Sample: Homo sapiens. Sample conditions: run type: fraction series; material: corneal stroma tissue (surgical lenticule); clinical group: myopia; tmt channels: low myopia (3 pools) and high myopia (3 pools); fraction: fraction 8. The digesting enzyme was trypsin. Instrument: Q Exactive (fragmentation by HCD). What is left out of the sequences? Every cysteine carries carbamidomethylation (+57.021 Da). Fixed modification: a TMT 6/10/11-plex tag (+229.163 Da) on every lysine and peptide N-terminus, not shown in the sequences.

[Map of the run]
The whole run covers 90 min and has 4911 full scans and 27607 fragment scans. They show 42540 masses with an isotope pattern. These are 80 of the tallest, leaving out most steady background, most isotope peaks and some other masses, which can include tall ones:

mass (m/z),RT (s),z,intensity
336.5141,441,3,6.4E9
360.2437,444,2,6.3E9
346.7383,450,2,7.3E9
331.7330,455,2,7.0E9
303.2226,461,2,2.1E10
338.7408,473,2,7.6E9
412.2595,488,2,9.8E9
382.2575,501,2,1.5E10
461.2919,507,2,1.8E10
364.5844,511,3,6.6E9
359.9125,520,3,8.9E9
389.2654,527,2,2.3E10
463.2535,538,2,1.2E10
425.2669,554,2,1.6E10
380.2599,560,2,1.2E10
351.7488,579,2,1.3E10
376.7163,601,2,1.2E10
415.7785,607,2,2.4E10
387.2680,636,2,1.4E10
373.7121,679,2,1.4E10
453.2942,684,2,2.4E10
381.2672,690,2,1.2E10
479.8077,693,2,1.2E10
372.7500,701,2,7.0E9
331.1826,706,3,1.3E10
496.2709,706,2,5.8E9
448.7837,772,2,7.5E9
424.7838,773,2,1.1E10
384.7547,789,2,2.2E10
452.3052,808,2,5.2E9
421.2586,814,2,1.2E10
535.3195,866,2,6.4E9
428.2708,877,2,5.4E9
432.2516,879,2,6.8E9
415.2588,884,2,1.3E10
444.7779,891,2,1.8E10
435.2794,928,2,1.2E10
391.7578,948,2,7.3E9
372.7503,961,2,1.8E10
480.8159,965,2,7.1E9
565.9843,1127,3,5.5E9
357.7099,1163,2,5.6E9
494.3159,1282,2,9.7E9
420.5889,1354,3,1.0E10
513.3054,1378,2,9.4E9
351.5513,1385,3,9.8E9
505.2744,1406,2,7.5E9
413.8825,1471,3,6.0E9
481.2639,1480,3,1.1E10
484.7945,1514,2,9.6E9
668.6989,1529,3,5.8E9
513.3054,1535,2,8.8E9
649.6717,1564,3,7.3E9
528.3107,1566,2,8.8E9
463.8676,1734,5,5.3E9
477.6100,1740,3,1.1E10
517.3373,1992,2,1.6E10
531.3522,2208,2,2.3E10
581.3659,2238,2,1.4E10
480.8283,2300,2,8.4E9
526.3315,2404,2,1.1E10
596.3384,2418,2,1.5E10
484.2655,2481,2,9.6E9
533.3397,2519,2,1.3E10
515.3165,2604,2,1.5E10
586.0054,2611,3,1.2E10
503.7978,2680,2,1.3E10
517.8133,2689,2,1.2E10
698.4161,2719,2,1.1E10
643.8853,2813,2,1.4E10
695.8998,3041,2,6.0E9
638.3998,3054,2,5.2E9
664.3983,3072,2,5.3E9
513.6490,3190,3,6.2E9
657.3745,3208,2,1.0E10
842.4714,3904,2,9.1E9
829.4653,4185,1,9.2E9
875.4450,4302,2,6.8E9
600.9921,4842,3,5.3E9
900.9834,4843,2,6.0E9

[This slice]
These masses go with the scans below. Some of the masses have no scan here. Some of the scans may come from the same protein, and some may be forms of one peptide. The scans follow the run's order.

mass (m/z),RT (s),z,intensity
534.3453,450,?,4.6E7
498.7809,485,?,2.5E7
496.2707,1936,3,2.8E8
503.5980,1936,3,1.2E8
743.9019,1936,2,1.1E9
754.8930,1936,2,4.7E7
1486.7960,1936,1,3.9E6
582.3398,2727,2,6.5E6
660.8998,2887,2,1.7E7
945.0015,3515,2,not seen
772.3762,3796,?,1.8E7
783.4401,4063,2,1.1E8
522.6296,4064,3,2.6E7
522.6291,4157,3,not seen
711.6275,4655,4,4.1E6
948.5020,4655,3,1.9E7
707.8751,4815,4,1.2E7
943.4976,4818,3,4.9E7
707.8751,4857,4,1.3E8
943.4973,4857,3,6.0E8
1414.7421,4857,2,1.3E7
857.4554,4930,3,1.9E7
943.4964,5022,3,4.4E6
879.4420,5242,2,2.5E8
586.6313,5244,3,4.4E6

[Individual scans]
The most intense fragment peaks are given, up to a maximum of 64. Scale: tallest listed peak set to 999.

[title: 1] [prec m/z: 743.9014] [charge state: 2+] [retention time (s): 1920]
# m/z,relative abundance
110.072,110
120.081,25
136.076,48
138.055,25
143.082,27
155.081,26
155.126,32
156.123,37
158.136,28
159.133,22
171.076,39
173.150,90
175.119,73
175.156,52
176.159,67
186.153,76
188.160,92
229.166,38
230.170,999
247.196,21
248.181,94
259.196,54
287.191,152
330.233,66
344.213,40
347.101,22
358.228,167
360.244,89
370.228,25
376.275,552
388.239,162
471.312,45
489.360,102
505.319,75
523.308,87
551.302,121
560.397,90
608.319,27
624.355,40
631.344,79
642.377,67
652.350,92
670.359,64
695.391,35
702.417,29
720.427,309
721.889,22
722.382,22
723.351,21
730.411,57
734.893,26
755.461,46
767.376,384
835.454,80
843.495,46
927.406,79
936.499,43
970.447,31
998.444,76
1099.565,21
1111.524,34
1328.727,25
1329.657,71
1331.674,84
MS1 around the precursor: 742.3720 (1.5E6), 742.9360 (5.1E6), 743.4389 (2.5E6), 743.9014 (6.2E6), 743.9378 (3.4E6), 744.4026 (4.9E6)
Best candidate: GTYTDCAIK
Confidence in the match: 99%
Alternatives: none found
From: Collagen alpha-1(VI) chain (COL6A1, P12109)
Annotation: imm Y (136.076); whole tag (230.170); a1 (259.196); b1 (287.191); DCA internal (347.101); a2 (360.244); b2-18 (370.228); y1 (376.275); b2 (388.239); y2 (489.360); a3 (523.308); b3 (551.302); y3 (560.397); a4 (624.355); b4 (652.350); y4-18 (702.417); y4 (720.427); p-18^2+ (734.893); b5 (767.376); y5 (835.454); b6 (927.406); y6 (936.499); a7 (970.447); b7 (998.444); y7 (1099.565); b8 (1111.524)

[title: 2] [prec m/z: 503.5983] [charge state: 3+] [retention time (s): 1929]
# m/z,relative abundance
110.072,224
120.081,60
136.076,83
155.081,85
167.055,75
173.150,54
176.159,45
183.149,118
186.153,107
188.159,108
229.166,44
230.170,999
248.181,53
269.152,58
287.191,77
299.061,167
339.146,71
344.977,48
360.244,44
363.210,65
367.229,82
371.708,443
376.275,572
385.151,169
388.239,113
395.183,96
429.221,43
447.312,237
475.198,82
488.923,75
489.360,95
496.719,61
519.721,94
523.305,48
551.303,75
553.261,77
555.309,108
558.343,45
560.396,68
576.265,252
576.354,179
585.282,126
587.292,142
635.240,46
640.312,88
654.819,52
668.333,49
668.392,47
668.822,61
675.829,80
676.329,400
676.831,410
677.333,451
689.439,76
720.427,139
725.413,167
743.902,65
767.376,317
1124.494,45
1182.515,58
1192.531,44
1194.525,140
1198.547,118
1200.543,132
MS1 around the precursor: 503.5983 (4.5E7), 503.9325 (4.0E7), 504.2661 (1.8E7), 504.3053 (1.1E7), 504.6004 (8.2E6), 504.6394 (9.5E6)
Compared with scan 1, this peptide measures about 21.98 Da heavier. The peaks in common include that scan's b1, b2, b3, y1, y2, y3 and y4.
Best candidate: GTYTDCAIK with a sodium ion in place of a proton (+21.982 Da) (unlocalised)
Confidence in the match: 90%
Alternatives: none found
From: Collagen alpha-1(VI) chain (COL6A1, P12109)
Annotation: imm Y (136.076); whole tag (230.170); b1 (287.191); a2 (360.244); y1 (376.275); b2 (388.239); y5^2+ (429.221); y2 (489.360); a3 (523.305); b3 (551.303); y3 (560.396); y4 (720.427)

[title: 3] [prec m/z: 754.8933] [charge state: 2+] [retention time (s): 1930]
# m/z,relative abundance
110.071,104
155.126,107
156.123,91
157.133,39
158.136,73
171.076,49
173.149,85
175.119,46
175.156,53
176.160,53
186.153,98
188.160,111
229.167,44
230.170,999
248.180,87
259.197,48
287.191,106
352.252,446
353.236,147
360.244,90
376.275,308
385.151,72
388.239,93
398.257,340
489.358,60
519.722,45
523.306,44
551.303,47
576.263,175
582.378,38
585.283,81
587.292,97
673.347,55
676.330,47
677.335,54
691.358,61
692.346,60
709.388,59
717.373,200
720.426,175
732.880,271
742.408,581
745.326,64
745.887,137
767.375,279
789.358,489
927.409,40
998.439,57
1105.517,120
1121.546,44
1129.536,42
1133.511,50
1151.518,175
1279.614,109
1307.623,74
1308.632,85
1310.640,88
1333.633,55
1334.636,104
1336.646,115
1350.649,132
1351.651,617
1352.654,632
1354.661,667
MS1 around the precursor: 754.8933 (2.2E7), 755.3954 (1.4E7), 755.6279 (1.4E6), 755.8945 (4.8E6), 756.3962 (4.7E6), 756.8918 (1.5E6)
The same neutral mass and time as scan 2, whose b2, b3, y2 and y4 are here too. So it is probably the same peptide, although on its own this scan gives no match.
Best candidate: no confident match

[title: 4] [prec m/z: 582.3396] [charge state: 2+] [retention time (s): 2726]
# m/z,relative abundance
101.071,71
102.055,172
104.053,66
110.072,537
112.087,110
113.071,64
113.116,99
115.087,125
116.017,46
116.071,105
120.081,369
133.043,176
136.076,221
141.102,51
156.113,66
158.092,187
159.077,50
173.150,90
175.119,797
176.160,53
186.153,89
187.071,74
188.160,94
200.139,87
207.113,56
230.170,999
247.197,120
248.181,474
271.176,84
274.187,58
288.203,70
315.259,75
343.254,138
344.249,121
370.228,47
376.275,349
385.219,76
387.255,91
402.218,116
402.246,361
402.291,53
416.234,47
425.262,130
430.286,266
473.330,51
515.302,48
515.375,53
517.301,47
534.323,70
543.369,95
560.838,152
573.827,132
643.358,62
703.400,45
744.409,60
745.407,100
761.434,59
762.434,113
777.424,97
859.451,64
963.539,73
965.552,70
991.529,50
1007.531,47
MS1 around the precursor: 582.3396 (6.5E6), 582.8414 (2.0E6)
Best candidate: R(+0.98)FIDNLR
Confidence in the match: 90%
Alternatives: none found
From: Collagen alpha-1(VI) chain (COL6A1, P12109)
Annotation: imm R-17 (112.087); imm F (120.081); y1-17 (158.092); y1 (175.119); whole tag (230.170); y2-17 (271.176); y2 (288.203); y3-17 (385.219); b1 (387.255); y3 (402.246); b2-17 (517.301); b2 (534.323); p-17^2+ (573.827); b4-17 (745.407); b4 (762.434); y6 (777.424); b5-17 (859.451)

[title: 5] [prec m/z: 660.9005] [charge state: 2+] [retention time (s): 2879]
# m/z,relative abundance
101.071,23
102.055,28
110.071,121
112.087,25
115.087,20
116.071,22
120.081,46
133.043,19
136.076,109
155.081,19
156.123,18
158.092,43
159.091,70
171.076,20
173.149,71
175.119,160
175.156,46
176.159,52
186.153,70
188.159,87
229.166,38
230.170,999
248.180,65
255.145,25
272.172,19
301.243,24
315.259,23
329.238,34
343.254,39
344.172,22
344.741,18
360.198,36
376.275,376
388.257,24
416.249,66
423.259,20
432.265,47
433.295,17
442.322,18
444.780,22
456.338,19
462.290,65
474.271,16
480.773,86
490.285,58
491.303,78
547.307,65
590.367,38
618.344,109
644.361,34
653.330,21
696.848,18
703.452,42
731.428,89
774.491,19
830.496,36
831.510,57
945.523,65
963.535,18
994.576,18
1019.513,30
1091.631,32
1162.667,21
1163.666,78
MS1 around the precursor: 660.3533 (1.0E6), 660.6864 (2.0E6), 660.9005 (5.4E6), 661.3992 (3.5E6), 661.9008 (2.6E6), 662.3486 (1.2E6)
Best candidate: PYGALVDK
Confidence in the match: 99%
Alternatives: none found
From: Collagen alpha-1(VI) chain (COL6A1, P12109)
Annotation: imm Y (136.076); whole tag (230.170); y1 (376.275); a2 (462.290); y2-17 (474.271); b2 (490.285); y2 (491.303); b3 (547.307); y3 (590.367); b4 (618.344); y4 (703.452); b5 (731.428); y5 (774.491); b6 (830.496); y6 (831.510); b7 (945.523); y7 (994.576)

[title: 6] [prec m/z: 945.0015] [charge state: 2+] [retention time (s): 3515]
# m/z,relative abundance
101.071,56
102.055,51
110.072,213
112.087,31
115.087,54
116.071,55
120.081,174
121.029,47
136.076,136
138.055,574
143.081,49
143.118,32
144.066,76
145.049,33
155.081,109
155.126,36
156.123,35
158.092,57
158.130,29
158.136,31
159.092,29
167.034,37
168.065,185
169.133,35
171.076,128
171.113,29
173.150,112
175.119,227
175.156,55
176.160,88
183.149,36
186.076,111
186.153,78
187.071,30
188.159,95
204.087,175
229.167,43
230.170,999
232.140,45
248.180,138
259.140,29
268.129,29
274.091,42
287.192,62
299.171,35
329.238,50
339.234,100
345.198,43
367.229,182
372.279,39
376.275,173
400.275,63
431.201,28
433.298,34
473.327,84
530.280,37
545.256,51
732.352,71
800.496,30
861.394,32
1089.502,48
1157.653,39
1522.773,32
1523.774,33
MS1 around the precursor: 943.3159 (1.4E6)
Best candidate: HYSDEVEIIQGLTR
Confidence in the match: 70%
Alternatives: other (prob. 30%)
From: Collagen alpha-1(VI) chain (COL6A1, P12109), if the peptide is right
Annotation: imm Q (101.071); imm E (102.055); imm H (110.072); imm R-17 (112.087); imm Y (136.076); y1-17 (158.092); y1 (175.119); whole tag (230.170); y2-17 (259.140); IQG internal (299.171); a1 (339.234); b1 (367.229); b7^2+ (545.256); b4 (732.352); y7 (800.496); b5 (861.394); b7 (1089.502); y10 (1157.653); y13 (1522.773); y13 13C (1523.774)

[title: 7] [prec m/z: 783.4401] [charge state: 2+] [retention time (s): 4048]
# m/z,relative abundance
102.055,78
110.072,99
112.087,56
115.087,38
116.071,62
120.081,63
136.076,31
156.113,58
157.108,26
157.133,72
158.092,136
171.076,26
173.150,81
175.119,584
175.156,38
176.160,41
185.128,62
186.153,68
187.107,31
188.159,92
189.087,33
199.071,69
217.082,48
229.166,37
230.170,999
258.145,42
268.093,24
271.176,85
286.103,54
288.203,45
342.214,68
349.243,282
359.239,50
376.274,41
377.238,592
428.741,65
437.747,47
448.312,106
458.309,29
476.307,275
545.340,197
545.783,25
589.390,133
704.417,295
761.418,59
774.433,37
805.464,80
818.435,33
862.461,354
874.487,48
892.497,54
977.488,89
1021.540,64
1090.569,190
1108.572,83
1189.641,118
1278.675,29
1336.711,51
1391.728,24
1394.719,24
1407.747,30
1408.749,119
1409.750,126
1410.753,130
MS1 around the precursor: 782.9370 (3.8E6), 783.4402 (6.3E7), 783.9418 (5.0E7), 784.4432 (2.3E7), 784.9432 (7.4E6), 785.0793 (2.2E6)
Best candidate: FVLDTSESVALR
Confidence in the match: 99%
Alternatives: none found
From: Collagen alpha-1(VI) chain (COL6A1, P12109)
Annotation: imm E (102.055); imm R-17 (112.087); imm F (120.081); y1-18 (157.108); AL-28 internal (157.133); y1-17 (158.092); TS-18 internal (171.076); y1 (175.119); AL internal (185.128); SV internal (187.107); TS internal (189.087); DT-18 internal (199.071); DT internal (217.082); whole tag (230.170); SVA internal (258.145); y2-17 (271.176); y2 (288.203); y3-17 (342.214); a1 (349.243); y3 (359.239); b1 (377.238); a2 (448.312); y4 (458.309); b2 (476.307); y5 (545.340); b3 (589.390); b4 (704.417); y7 (761.418); p-18^2+ (774.433); b5 (805.464); y8 (862.461); b6-18 (874.487); b6 (892.497); y9 (977.488); b7 (1021.540); y10 (1090.569); b8 (1108.572); y11 (1189.641); b10 (1278.675)

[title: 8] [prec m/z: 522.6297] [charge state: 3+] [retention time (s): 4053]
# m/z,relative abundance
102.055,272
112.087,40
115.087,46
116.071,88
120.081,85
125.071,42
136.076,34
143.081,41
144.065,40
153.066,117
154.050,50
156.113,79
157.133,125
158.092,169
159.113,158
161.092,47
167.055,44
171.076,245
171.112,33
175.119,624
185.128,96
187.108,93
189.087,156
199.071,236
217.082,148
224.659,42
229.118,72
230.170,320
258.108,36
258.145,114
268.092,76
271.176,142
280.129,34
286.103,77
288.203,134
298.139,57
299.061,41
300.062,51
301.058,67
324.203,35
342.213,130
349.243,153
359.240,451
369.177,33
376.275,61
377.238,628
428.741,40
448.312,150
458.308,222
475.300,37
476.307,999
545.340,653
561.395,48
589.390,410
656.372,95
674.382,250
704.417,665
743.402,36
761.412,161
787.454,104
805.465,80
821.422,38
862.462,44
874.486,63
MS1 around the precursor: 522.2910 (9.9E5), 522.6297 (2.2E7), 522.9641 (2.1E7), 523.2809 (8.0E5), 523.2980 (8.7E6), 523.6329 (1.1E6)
Same neutral mass as scan 7, at another charge and at about the same time. Recurring here: that scan's b5, y1, y2, y3, y4, y5, y7 and y8.
Best candidate: FVLDTSESVALR
Confidence in the match: 99%
Alternatives: none found
From: Collagen alpha-1(VI) chain (COL6A1, P12109)
Annotation: imm E (102.055); imm R-17 (112.087); imm F (120.081); AL-28 internal (157.133); y1-17 (158.092); SV-28 internal (159.113); TS-28 internal (161.092); TS-18 internal (171.076); VA internal (171.112); y1 (175.119); AL internal (185.128); SV internal (187.108); TS internal (189.087); DT-18 internal (199.071); DT internal (217.082); LD internal (229.118); whole tag (230.170); SVA internal (258.145); y2-17 (271.176); y2 (288.203); y3-17 (342.213); a1 (349.243); y3 (359.240); b1 (377.238); a2 (448.312); y4 (458.308); b2 (476.307); y5 (545.340); a3 (561.395); b3 (589.390); y6-18 (656.372); y6 (674.382); b4 (704.417); y7-18 (743.402); y7 (761.412); b5-18 (787.454); b5 (805.465); y8 (862.462); b6-18 (874.486)

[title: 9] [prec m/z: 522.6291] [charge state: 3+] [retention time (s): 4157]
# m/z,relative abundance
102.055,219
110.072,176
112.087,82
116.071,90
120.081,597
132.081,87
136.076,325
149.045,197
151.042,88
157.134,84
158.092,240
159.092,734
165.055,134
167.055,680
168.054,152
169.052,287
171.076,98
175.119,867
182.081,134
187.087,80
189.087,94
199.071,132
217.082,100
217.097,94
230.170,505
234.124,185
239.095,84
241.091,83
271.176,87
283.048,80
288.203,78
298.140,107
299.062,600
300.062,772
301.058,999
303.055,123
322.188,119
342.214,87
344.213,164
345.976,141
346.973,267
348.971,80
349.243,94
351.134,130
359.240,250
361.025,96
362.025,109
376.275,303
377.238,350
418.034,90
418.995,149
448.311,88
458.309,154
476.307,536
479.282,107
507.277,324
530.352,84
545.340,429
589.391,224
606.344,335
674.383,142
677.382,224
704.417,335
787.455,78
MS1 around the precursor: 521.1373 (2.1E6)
The same neutral mass as scan 7, at another charge, but 2 min later. Shared peaks include that scan's b2, b3, b4, y1, y2, y3, y4 and y5.
Best candidate: FVLDTSESVALR
Confidence in the match: 99%
Alternatives: none found
From: Collagen alpha-1(VI) chain (COL6A1, P12109)
Annotation: imm E (102.055); imm R-17 (112.087); imm F (120.081); y1-17 (158.092); y1 (175.119); whole tag (230.170); y2-17 (271.176); y2 (288.203); y3-17 (342.214); a1 (349.243); y3 (359.240); b1 (377.238); a2 (448.311); y4 (458.309); b2 (476.307); y5 (545.340); b3 (589.391); y6 (674.383); b4 (704.417); b5-18 (787.455)

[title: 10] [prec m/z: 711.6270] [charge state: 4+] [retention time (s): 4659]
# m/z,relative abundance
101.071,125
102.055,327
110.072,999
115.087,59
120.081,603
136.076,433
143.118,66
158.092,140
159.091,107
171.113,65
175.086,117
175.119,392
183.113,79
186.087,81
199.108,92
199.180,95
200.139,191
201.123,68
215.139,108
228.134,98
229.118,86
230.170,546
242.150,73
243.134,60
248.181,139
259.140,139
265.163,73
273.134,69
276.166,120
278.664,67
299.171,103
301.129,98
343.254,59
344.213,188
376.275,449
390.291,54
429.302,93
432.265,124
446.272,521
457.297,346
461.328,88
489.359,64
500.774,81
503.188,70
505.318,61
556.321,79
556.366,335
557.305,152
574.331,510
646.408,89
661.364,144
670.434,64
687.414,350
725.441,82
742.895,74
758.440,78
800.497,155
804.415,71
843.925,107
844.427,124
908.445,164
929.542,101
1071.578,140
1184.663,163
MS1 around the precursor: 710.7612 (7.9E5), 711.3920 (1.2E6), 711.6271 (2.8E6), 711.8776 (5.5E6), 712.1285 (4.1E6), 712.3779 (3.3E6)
Best candidate: NLVW(+15.99)NAGALHYSDEVEIIQGLTR
Confidence in the match: 90%
Alternatives: none found
From: Collagen alpha-1(VI) chain (COL6A1, P12109)
Annotation: imm Q (101.071); imm E (102.055); imm H (110.072); imm Y (136.076); GL-28 internal (143.118); y1-17 (158.092); imm W (159.091); GL internal (171.113); y1 (175.119); NA internal (186.087); EV-28 internal (201.123); LT internal (215.139); EV internal (229.118); whole tag (230.170); IQ internal (242.150); EI internal (243.134); y2-17 (259.140); HY-28 internal (273.134); y2 (276.166); y5-18^2+ (278.664); IQG internal (299.171); HY internal (301.129); b1 (344.213); a2 (429.302); y4 (446.272); b2 (457.297); HYSD internal (503.188); y5-18 (556.321); b3 (556.366); y5-17 (557.305); y5 (574.331); b10^2+ (661.364); y6 (687.414); b11^2+ (742.895); b4 (758.440); y7 (800.497); b13^2+ (843.925); b13^2+ 13C (844.427); b14^2+ (908.445); y8 (929.542); b8 (1071.578); b9 (1184.663)

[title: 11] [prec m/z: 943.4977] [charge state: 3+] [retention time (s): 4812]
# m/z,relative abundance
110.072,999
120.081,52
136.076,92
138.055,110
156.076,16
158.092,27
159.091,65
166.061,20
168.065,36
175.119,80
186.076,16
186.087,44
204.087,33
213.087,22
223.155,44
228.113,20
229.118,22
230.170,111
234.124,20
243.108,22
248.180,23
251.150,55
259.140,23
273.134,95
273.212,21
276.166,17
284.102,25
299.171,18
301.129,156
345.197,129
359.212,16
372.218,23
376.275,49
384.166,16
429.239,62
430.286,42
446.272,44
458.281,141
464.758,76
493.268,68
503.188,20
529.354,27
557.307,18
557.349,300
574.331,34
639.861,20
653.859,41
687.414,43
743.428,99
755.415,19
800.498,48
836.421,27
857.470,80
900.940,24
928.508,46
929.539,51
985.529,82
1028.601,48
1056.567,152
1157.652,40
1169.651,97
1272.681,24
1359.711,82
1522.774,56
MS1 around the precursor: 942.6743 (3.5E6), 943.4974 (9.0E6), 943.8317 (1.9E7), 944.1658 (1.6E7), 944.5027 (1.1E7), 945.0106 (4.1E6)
Against scan 10, the neutral mass is about 15.01 Da lighter. Recurring here: that scan's y1, y2, y4, y5, y6, y7 and y8. Moved by the same mass, divided by the ion's charge: scan 10's b4 to 743.428, b8 to 1056.567, b9 to 1169.651, b10^2+ to 653.859, b13^2+ to 836.421.
Best candidate: N(+0.98)LVWNAGALHYSDEVEIIQGLTR
Confidence in the match: 99%
Alternatives: none found
From: Collagen alpha-1(VI) chain (COL6A1, P12109)
Annotation: imm H (110.072); imm Y (136.076); y1-17 (158.092); imm W (159.091); y1 (175.119); NA internal (186.087); LH-28 internal (223.155); EV internal (229.118); whole tag (230.170); NAG internal (243.108); LH internal (251.150); y2-17 (259.140); WN-28 internal (273.134); y2 (276.166); IQG internal (299.171); WN internal (301.129); b1 (345.197); a2 (430.286); y4 (446.272); b2 (458.281); HYSD internal (503.188); a3 (529.354); y5-17 (557.307); b3 (557.349); y5 (574.331); b10^2+ (653.859); y6 (687.414); b4 (743.428); y7 (800.498); b13^2+ (836.421); b5 (857.470); b14^2+ (900.940); b6 (928.508); y8 (929.539); b7 (985.529); y9 (1028.601); b8 (1056.567); y10 (1157.652); b9 (1169.651); y11 (1272.681); y12 (1359.711); y13 (1522.774)

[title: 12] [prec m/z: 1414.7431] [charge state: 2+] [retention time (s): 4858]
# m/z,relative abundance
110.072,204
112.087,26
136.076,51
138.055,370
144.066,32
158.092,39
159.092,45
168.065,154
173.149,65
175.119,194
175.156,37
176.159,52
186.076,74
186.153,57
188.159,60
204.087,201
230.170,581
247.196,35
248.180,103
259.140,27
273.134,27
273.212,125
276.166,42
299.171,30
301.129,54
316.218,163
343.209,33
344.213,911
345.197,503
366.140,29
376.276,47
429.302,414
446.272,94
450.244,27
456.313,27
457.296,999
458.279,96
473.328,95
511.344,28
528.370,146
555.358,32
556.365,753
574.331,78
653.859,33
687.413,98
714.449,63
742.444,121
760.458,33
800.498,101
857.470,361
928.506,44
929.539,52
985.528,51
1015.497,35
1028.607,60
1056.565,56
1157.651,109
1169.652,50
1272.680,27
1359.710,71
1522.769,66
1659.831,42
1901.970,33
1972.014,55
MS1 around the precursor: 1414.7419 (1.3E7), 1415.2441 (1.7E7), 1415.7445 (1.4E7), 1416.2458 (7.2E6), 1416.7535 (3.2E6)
The same neutral mass as scan 11, at another charge. A modification may sit on another residue here, which would move the fragments between the two sites. The peaks in common include scan 11's y6, y7, y8, y9, y10, y11, y12 and y13.
Best candidate: NLVWN(+0.98)AGALHYSDEVEIIQGLTR
Confidence in the match: 99%
Alternatives: none found
From: Collagen alpha-1(VI) chain (COL6A1, P12109)
Annotation: imm H (110.072); imm R-17 (112.087); imm Y (136.076); y1-17 (158.092); imm W (159.092); y1 (175.119); whole tag (230.170); y2-17 (259.140); HY-28 internal (273.134); y2 (276.166); IQG internal (299.171); HY internal (301.129); a1 (316.218); b1 (344.213); a2 (429.302); y4 (446.272); b2 (457.296); a3 (528.370); b3 (556.365); y5 (574.331); y6 (687.413); a4 (714.449); b4 (742.444); y7 (800.498); b5 (857.470); b6 (928.506); y8 (929.539); b7 (985.528); y9 (1028.607); b8 (1056.565); y10 (1157.651); b9 (1169.652); y11 (1272.680); y12 (1359.710); y13 (1522.769); y14 (1659.831); y18 (1972.014)

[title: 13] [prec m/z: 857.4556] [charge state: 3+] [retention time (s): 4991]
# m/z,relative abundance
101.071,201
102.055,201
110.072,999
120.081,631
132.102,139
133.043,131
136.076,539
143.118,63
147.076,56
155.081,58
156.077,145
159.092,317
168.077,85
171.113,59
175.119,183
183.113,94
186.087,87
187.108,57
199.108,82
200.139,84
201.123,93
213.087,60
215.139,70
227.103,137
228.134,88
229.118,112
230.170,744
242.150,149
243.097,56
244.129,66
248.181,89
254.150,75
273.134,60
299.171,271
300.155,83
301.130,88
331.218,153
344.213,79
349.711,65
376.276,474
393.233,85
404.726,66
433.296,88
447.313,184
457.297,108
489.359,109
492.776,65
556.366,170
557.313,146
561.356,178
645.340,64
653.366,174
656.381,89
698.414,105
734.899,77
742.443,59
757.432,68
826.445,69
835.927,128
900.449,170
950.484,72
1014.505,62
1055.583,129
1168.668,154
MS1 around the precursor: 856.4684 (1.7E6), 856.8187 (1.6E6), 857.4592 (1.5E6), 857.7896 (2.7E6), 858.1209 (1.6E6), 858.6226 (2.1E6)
Compared with scan 12, this peptide measures about 258.13 Da lighter. The peaks in common include that scan's b1, b2, b3 and b4.
Best candidate: NLVWNAGALHYSDEVEIIQGL
Confidence in the match: 99%
Alternatives: none found
From: Collagen alpha-1(VI) chain (COL6A1, P12109)
Annotation: imm Q (101.071); imm E (102.055); imm H (110.072); y1 (132.102); imm Y (136.076); imm W (159.092); y2-18 (171.113); whole tag (230.170); GAL internal (242.150); y3-18 (299.171); y3-17 (300.155); b1 (344.213); b2 (457.297); b3 (556.366); b10^2+ (653.366); b11^2+ (734.899); b4 (742.443); b13^2+ (835.927); b14^2+ (900.449); b16^2+ (1014.505); b8 (1055.583); b9 (1168.668)

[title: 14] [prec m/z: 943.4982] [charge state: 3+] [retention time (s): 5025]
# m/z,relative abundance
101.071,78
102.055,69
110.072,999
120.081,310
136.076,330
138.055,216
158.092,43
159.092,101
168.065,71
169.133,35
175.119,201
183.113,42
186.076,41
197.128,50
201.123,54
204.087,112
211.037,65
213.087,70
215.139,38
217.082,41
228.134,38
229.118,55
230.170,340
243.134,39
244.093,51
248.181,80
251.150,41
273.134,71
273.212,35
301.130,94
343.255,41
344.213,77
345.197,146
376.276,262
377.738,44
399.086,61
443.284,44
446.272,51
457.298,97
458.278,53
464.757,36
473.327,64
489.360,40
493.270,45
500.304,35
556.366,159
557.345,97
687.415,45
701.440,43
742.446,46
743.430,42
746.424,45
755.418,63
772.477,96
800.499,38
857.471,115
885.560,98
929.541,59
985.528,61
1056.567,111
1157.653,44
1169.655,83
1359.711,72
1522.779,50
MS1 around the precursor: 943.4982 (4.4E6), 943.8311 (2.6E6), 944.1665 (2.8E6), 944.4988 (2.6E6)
Same neutral mass as scan 12, at another charge, but 3 min later. Shared peaks include that scan's y1, y4, y6, y7, y8, y10, y12 and y13.
Best candidate: NLVWN(+0.98)AGALHYSDEVEIIQGLTR
Confidence in the match: 80%
Alternatives: N(+0.98)LVWNAGALHYSDEVEIIQGLTR (prob. 15%)
From: Collagen alpha-1(VI) chain (COL6A1, P12109)
Annotation under the best match: imm Q (101.071); imm E (102.055); imm H (110.072); imm Y (136.076); y1-17 (158.092); imm W (159.092); y1 (175.119); LT-18 internal (197.128); EV-28 internal (201.123); LT internal (215.139); EV internal (229.118); whole tag (230.170); EI internal (243.134); N(+0.98)AG internal (244.093); LH internal (251.150); HY-28 internal (273.134); HY internal (301.130); b1 (344.213); y4 (446.272); b2 (457.298); b3 (556.366); y6 (687.415); b4 (742.446); y7 (800.499); b5 (857.471); y8 (929.541); b7 (985.528); b8 (1056.567); y10 (1157.653); b9 (1169.655); y12 (1359.711); y13 (1522.779)

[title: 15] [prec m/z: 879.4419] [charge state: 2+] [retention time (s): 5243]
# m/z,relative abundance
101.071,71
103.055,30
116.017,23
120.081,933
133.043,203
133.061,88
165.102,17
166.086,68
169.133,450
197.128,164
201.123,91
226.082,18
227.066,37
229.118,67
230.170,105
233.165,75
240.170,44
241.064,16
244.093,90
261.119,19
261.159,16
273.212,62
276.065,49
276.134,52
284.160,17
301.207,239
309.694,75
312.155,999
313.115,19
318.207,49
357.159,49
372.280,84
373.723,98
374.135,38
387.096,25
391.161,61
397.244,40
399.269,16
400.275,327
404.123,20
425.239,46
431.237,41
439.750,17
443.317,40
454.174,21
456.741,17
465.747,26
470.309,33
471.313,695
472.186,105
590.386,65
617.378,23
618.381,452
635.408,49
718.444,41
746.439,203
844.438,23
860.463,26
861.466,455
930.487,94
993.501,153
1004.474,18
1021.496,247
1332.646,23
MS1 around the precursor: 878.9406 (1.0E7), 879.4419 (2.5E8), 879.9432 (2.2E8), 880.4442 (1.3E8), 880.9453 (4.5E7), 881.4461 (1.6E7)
Best candidate: AVAFQDCPVDLFF
Confidence in the match: 99%
Alternatives: none found
From: Collagen alpha-1(VI) chain (COL6A1, P12109)
Annotation: imm Q (101.071); imm F (120.081); imm C(cam) (133.043); y1 (166.086); PV-28 internal (169.133); PV internal (197.128); DL-28 internal (201.123); DL internal (229.118); whole tag (230.170); LF-28 internal (233.165); QD internal (244.093); LF internal (261.159); a1 (273.212); DC internal (276.065); FQ internal (276.134); b1 (301.207); PVD internal (312.155); CPV internal (357.159); a2 (372.280); FQD internal (391.161); b2 (400.275); QDC internal (404.123); PVDL internal (425.239); a3 (443.317); b3 (471.313); DCPV internal (472.186); a4 (590.386); b4 (618.381); a5 (718.444); b5 (746.439); b6-17 (844.438); b6 (861.466); a7 (993.501); b7-17 (1004.474); b7 (1021.496); b10 (1332.646)

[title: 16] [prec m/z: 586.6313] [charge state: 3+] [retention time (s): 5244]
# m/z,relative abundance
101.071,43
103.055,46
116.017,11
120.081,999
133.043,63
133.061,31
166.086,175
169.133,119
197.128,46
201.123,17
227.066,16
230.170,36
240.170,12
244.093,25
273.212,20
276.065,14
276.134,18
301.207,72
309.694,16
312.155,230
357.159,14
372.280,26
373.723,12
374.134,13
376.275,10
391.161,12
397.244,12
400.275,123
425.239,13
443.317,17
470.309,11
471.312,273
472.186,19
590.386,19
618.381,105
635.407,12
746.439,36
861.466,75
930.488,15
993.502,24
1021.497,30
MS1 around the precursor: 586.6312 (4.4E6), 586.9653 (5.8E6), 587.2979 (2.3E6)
Same neutral mass as scan 15, at another charge and at about the same time. Recurring here: that scan's b1, b2, b3, b4, b5, b6, b7 and y1.
Best candidate: AVAFQDCPVDLFF
Confidence in the match: 99%
Alternatives: none found
From: Collagen alpha-1(VI) chain (COL6A1, P12109)
Annotation: imm Q (101.071); imm F (120.081); imm C(cam) (133.043); y1 (166.086); PV-28 internal (169.133); PV internal (197.128); whole tag (230.170); QD internal (244.093); a1 (273.212); DC internal (276.065); FQ internal (276.134); b1 (301.207); PVD internal (312.155); CPV internal (357.159); a2 (372.280); FQD internal (391.161); b2 (400.275); PVDL internal (425.239); a3 (443.317); b3 (471.312); DCPV internal (472.186); a4 (590.386); b4 (618.381); b5 (746.439); b6 (861.466); a7 (993.502); b7 (1021.497)

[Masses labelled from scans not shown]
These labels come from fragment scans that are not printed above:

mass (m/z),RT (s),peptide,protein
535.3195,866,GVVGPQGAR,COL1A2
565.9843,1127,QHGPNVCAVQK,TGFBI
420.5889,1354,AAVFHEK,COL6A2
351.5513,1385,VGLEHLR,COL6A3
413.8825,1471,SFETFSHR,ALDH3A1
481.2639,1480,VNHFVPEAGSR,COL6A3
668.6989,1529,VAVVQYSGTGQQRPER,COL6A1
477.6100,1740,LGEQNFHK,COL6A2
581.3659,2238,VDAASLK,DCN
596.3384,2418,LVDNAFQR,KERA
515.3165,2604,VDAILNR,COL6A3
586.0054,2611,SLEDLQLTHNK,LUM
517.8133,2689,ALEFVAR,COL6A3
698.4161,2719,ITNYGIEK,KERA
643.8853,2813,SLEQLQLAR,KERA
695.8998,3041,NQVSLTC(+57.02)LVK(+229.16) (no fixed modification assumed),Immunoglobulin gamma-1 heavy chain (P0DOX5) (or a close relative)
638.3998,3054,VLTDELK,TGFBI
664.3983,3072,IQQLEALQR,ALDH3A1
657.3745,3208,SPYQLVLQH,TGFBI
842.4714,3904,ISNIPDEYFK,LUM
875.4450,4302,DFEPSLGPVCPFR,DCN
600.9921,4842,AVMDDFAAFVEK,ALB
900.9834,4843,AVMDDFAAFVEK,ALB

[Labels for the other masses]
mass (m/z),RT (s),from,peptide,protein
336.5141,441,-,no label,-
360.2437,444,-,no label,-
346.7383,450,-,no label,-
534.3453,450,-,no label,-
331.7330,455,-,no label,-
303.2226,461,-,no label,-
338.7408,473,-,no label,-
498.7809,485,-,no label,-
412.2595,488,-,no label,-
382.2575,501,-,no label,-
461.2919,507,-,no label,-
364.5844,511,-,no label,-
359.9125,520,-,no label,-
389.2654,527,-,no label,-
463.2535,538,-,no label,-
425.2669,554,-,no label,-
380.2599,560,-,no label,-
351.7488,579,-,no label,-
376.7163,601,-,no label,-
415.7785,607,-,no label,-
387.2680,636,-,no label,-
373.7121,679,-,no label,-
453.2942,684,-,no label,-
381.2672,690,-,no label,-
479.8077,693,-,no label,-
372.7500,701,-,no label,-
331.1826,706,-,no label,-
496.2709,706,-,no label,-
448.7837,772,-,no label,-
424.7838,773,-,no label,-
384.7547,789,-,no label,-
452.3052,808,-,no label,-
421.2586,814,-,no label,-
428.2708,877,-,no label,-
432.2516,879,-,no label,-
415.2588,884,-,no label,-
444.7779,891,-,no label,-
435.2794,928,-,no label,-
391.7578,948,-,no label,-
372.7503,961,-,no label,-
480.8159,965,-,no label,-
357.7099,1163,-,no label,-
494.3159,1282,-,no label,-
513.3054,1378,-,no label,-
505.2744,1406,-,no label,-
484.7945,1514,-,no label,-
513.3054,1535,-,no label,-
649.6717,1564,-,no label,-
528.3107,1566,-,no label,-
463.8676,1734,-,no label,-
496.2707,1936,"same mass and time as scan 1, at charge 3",GTYTDCAIK,COL6A1
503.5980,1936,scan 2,GTYTDCAIK with a sodium ion in place of a proton (+21.982 Da); the site is not settled,COL6A1
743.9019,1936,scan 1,GTYTDCAIK,COL6A1
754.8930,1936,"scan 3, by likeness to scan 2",GTYTDCAIK with a sodium ion in place of a proton (+21.982 Da); the site is not settled,COL6A1
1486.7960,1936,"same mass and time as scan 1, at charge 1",GTYTDCAIK,COL6A1
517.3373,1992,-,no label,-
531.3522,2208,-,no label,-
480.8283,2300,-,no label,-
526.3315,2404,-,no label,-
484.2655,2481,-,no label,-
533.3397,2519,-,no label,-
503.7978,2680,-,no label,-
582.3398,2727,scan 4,R(+0.98)FIDNLR,COL6A1
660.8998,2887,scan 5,PYGALVDK,COL6A1
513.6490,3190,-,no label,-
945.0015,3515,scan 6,HYSDEVEIIQGLTR (uncertain),"COL6A1, if the peptide is right"
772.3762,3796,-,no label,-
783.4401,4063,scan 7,FVLDTSESVALR,COL6A1
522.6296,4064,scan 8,FVLDTSESVALR,COL6A1
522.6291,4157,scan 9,FVLDTSESVALR,COL6A1
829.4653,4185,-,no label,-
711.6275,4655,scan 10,NLVW(+15.99)NAGALHYSDEVEIIQGLTR,COL6A1
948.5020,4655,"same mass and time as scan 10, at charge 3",NLVW(+15.99)NAGALHYSDEVEIIQGLTR,COL6A1
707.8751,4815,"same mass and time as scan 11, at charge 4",N(+0.98)LVWNAGALHYSDEVEIIQGLTR,COL6A1
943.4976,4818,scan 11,N(+0.98)LVWNAGALHYSDEVEIIQGLTR,COL6A1
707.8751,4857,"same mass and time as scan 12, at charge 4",NLVWN(+0.98)AGALHYSDEVEIIQGLTR,COL6A1
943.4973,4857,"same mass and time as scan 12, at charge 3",NLVWN(+0.98)AGALHYSDEVEIIQGLTR,COL6A1
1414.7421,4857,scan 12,NLVWN(+0.98)AGALHYSDEVEIIQGLTR,COL6A1
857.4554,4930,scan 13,NLVWNAGALHYSDEVEIIQGL,COL6A1
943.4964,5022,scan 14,NLVWN(+0.98)AGALHYSDEVEIIQGLTR (site uncertain),COL6A1
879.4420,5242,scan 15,AVAFQDCPVDLFF,COL6A1
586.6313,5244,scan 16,AVAFQDCPVDLFF,COL6A1

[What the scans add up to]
- Scans 1, 2, 4, 5, 7, 8, 9, 10, 11, 12, 13, 14, 15 and 16: 7 peptides of Collagen alpha-1(VI) chain (COL6A1, P12109). These scans cover residues 28-51, 54-61, 68-74, 83-105 and 126-134 of its 1028 residues. Scan 6 may belong here too.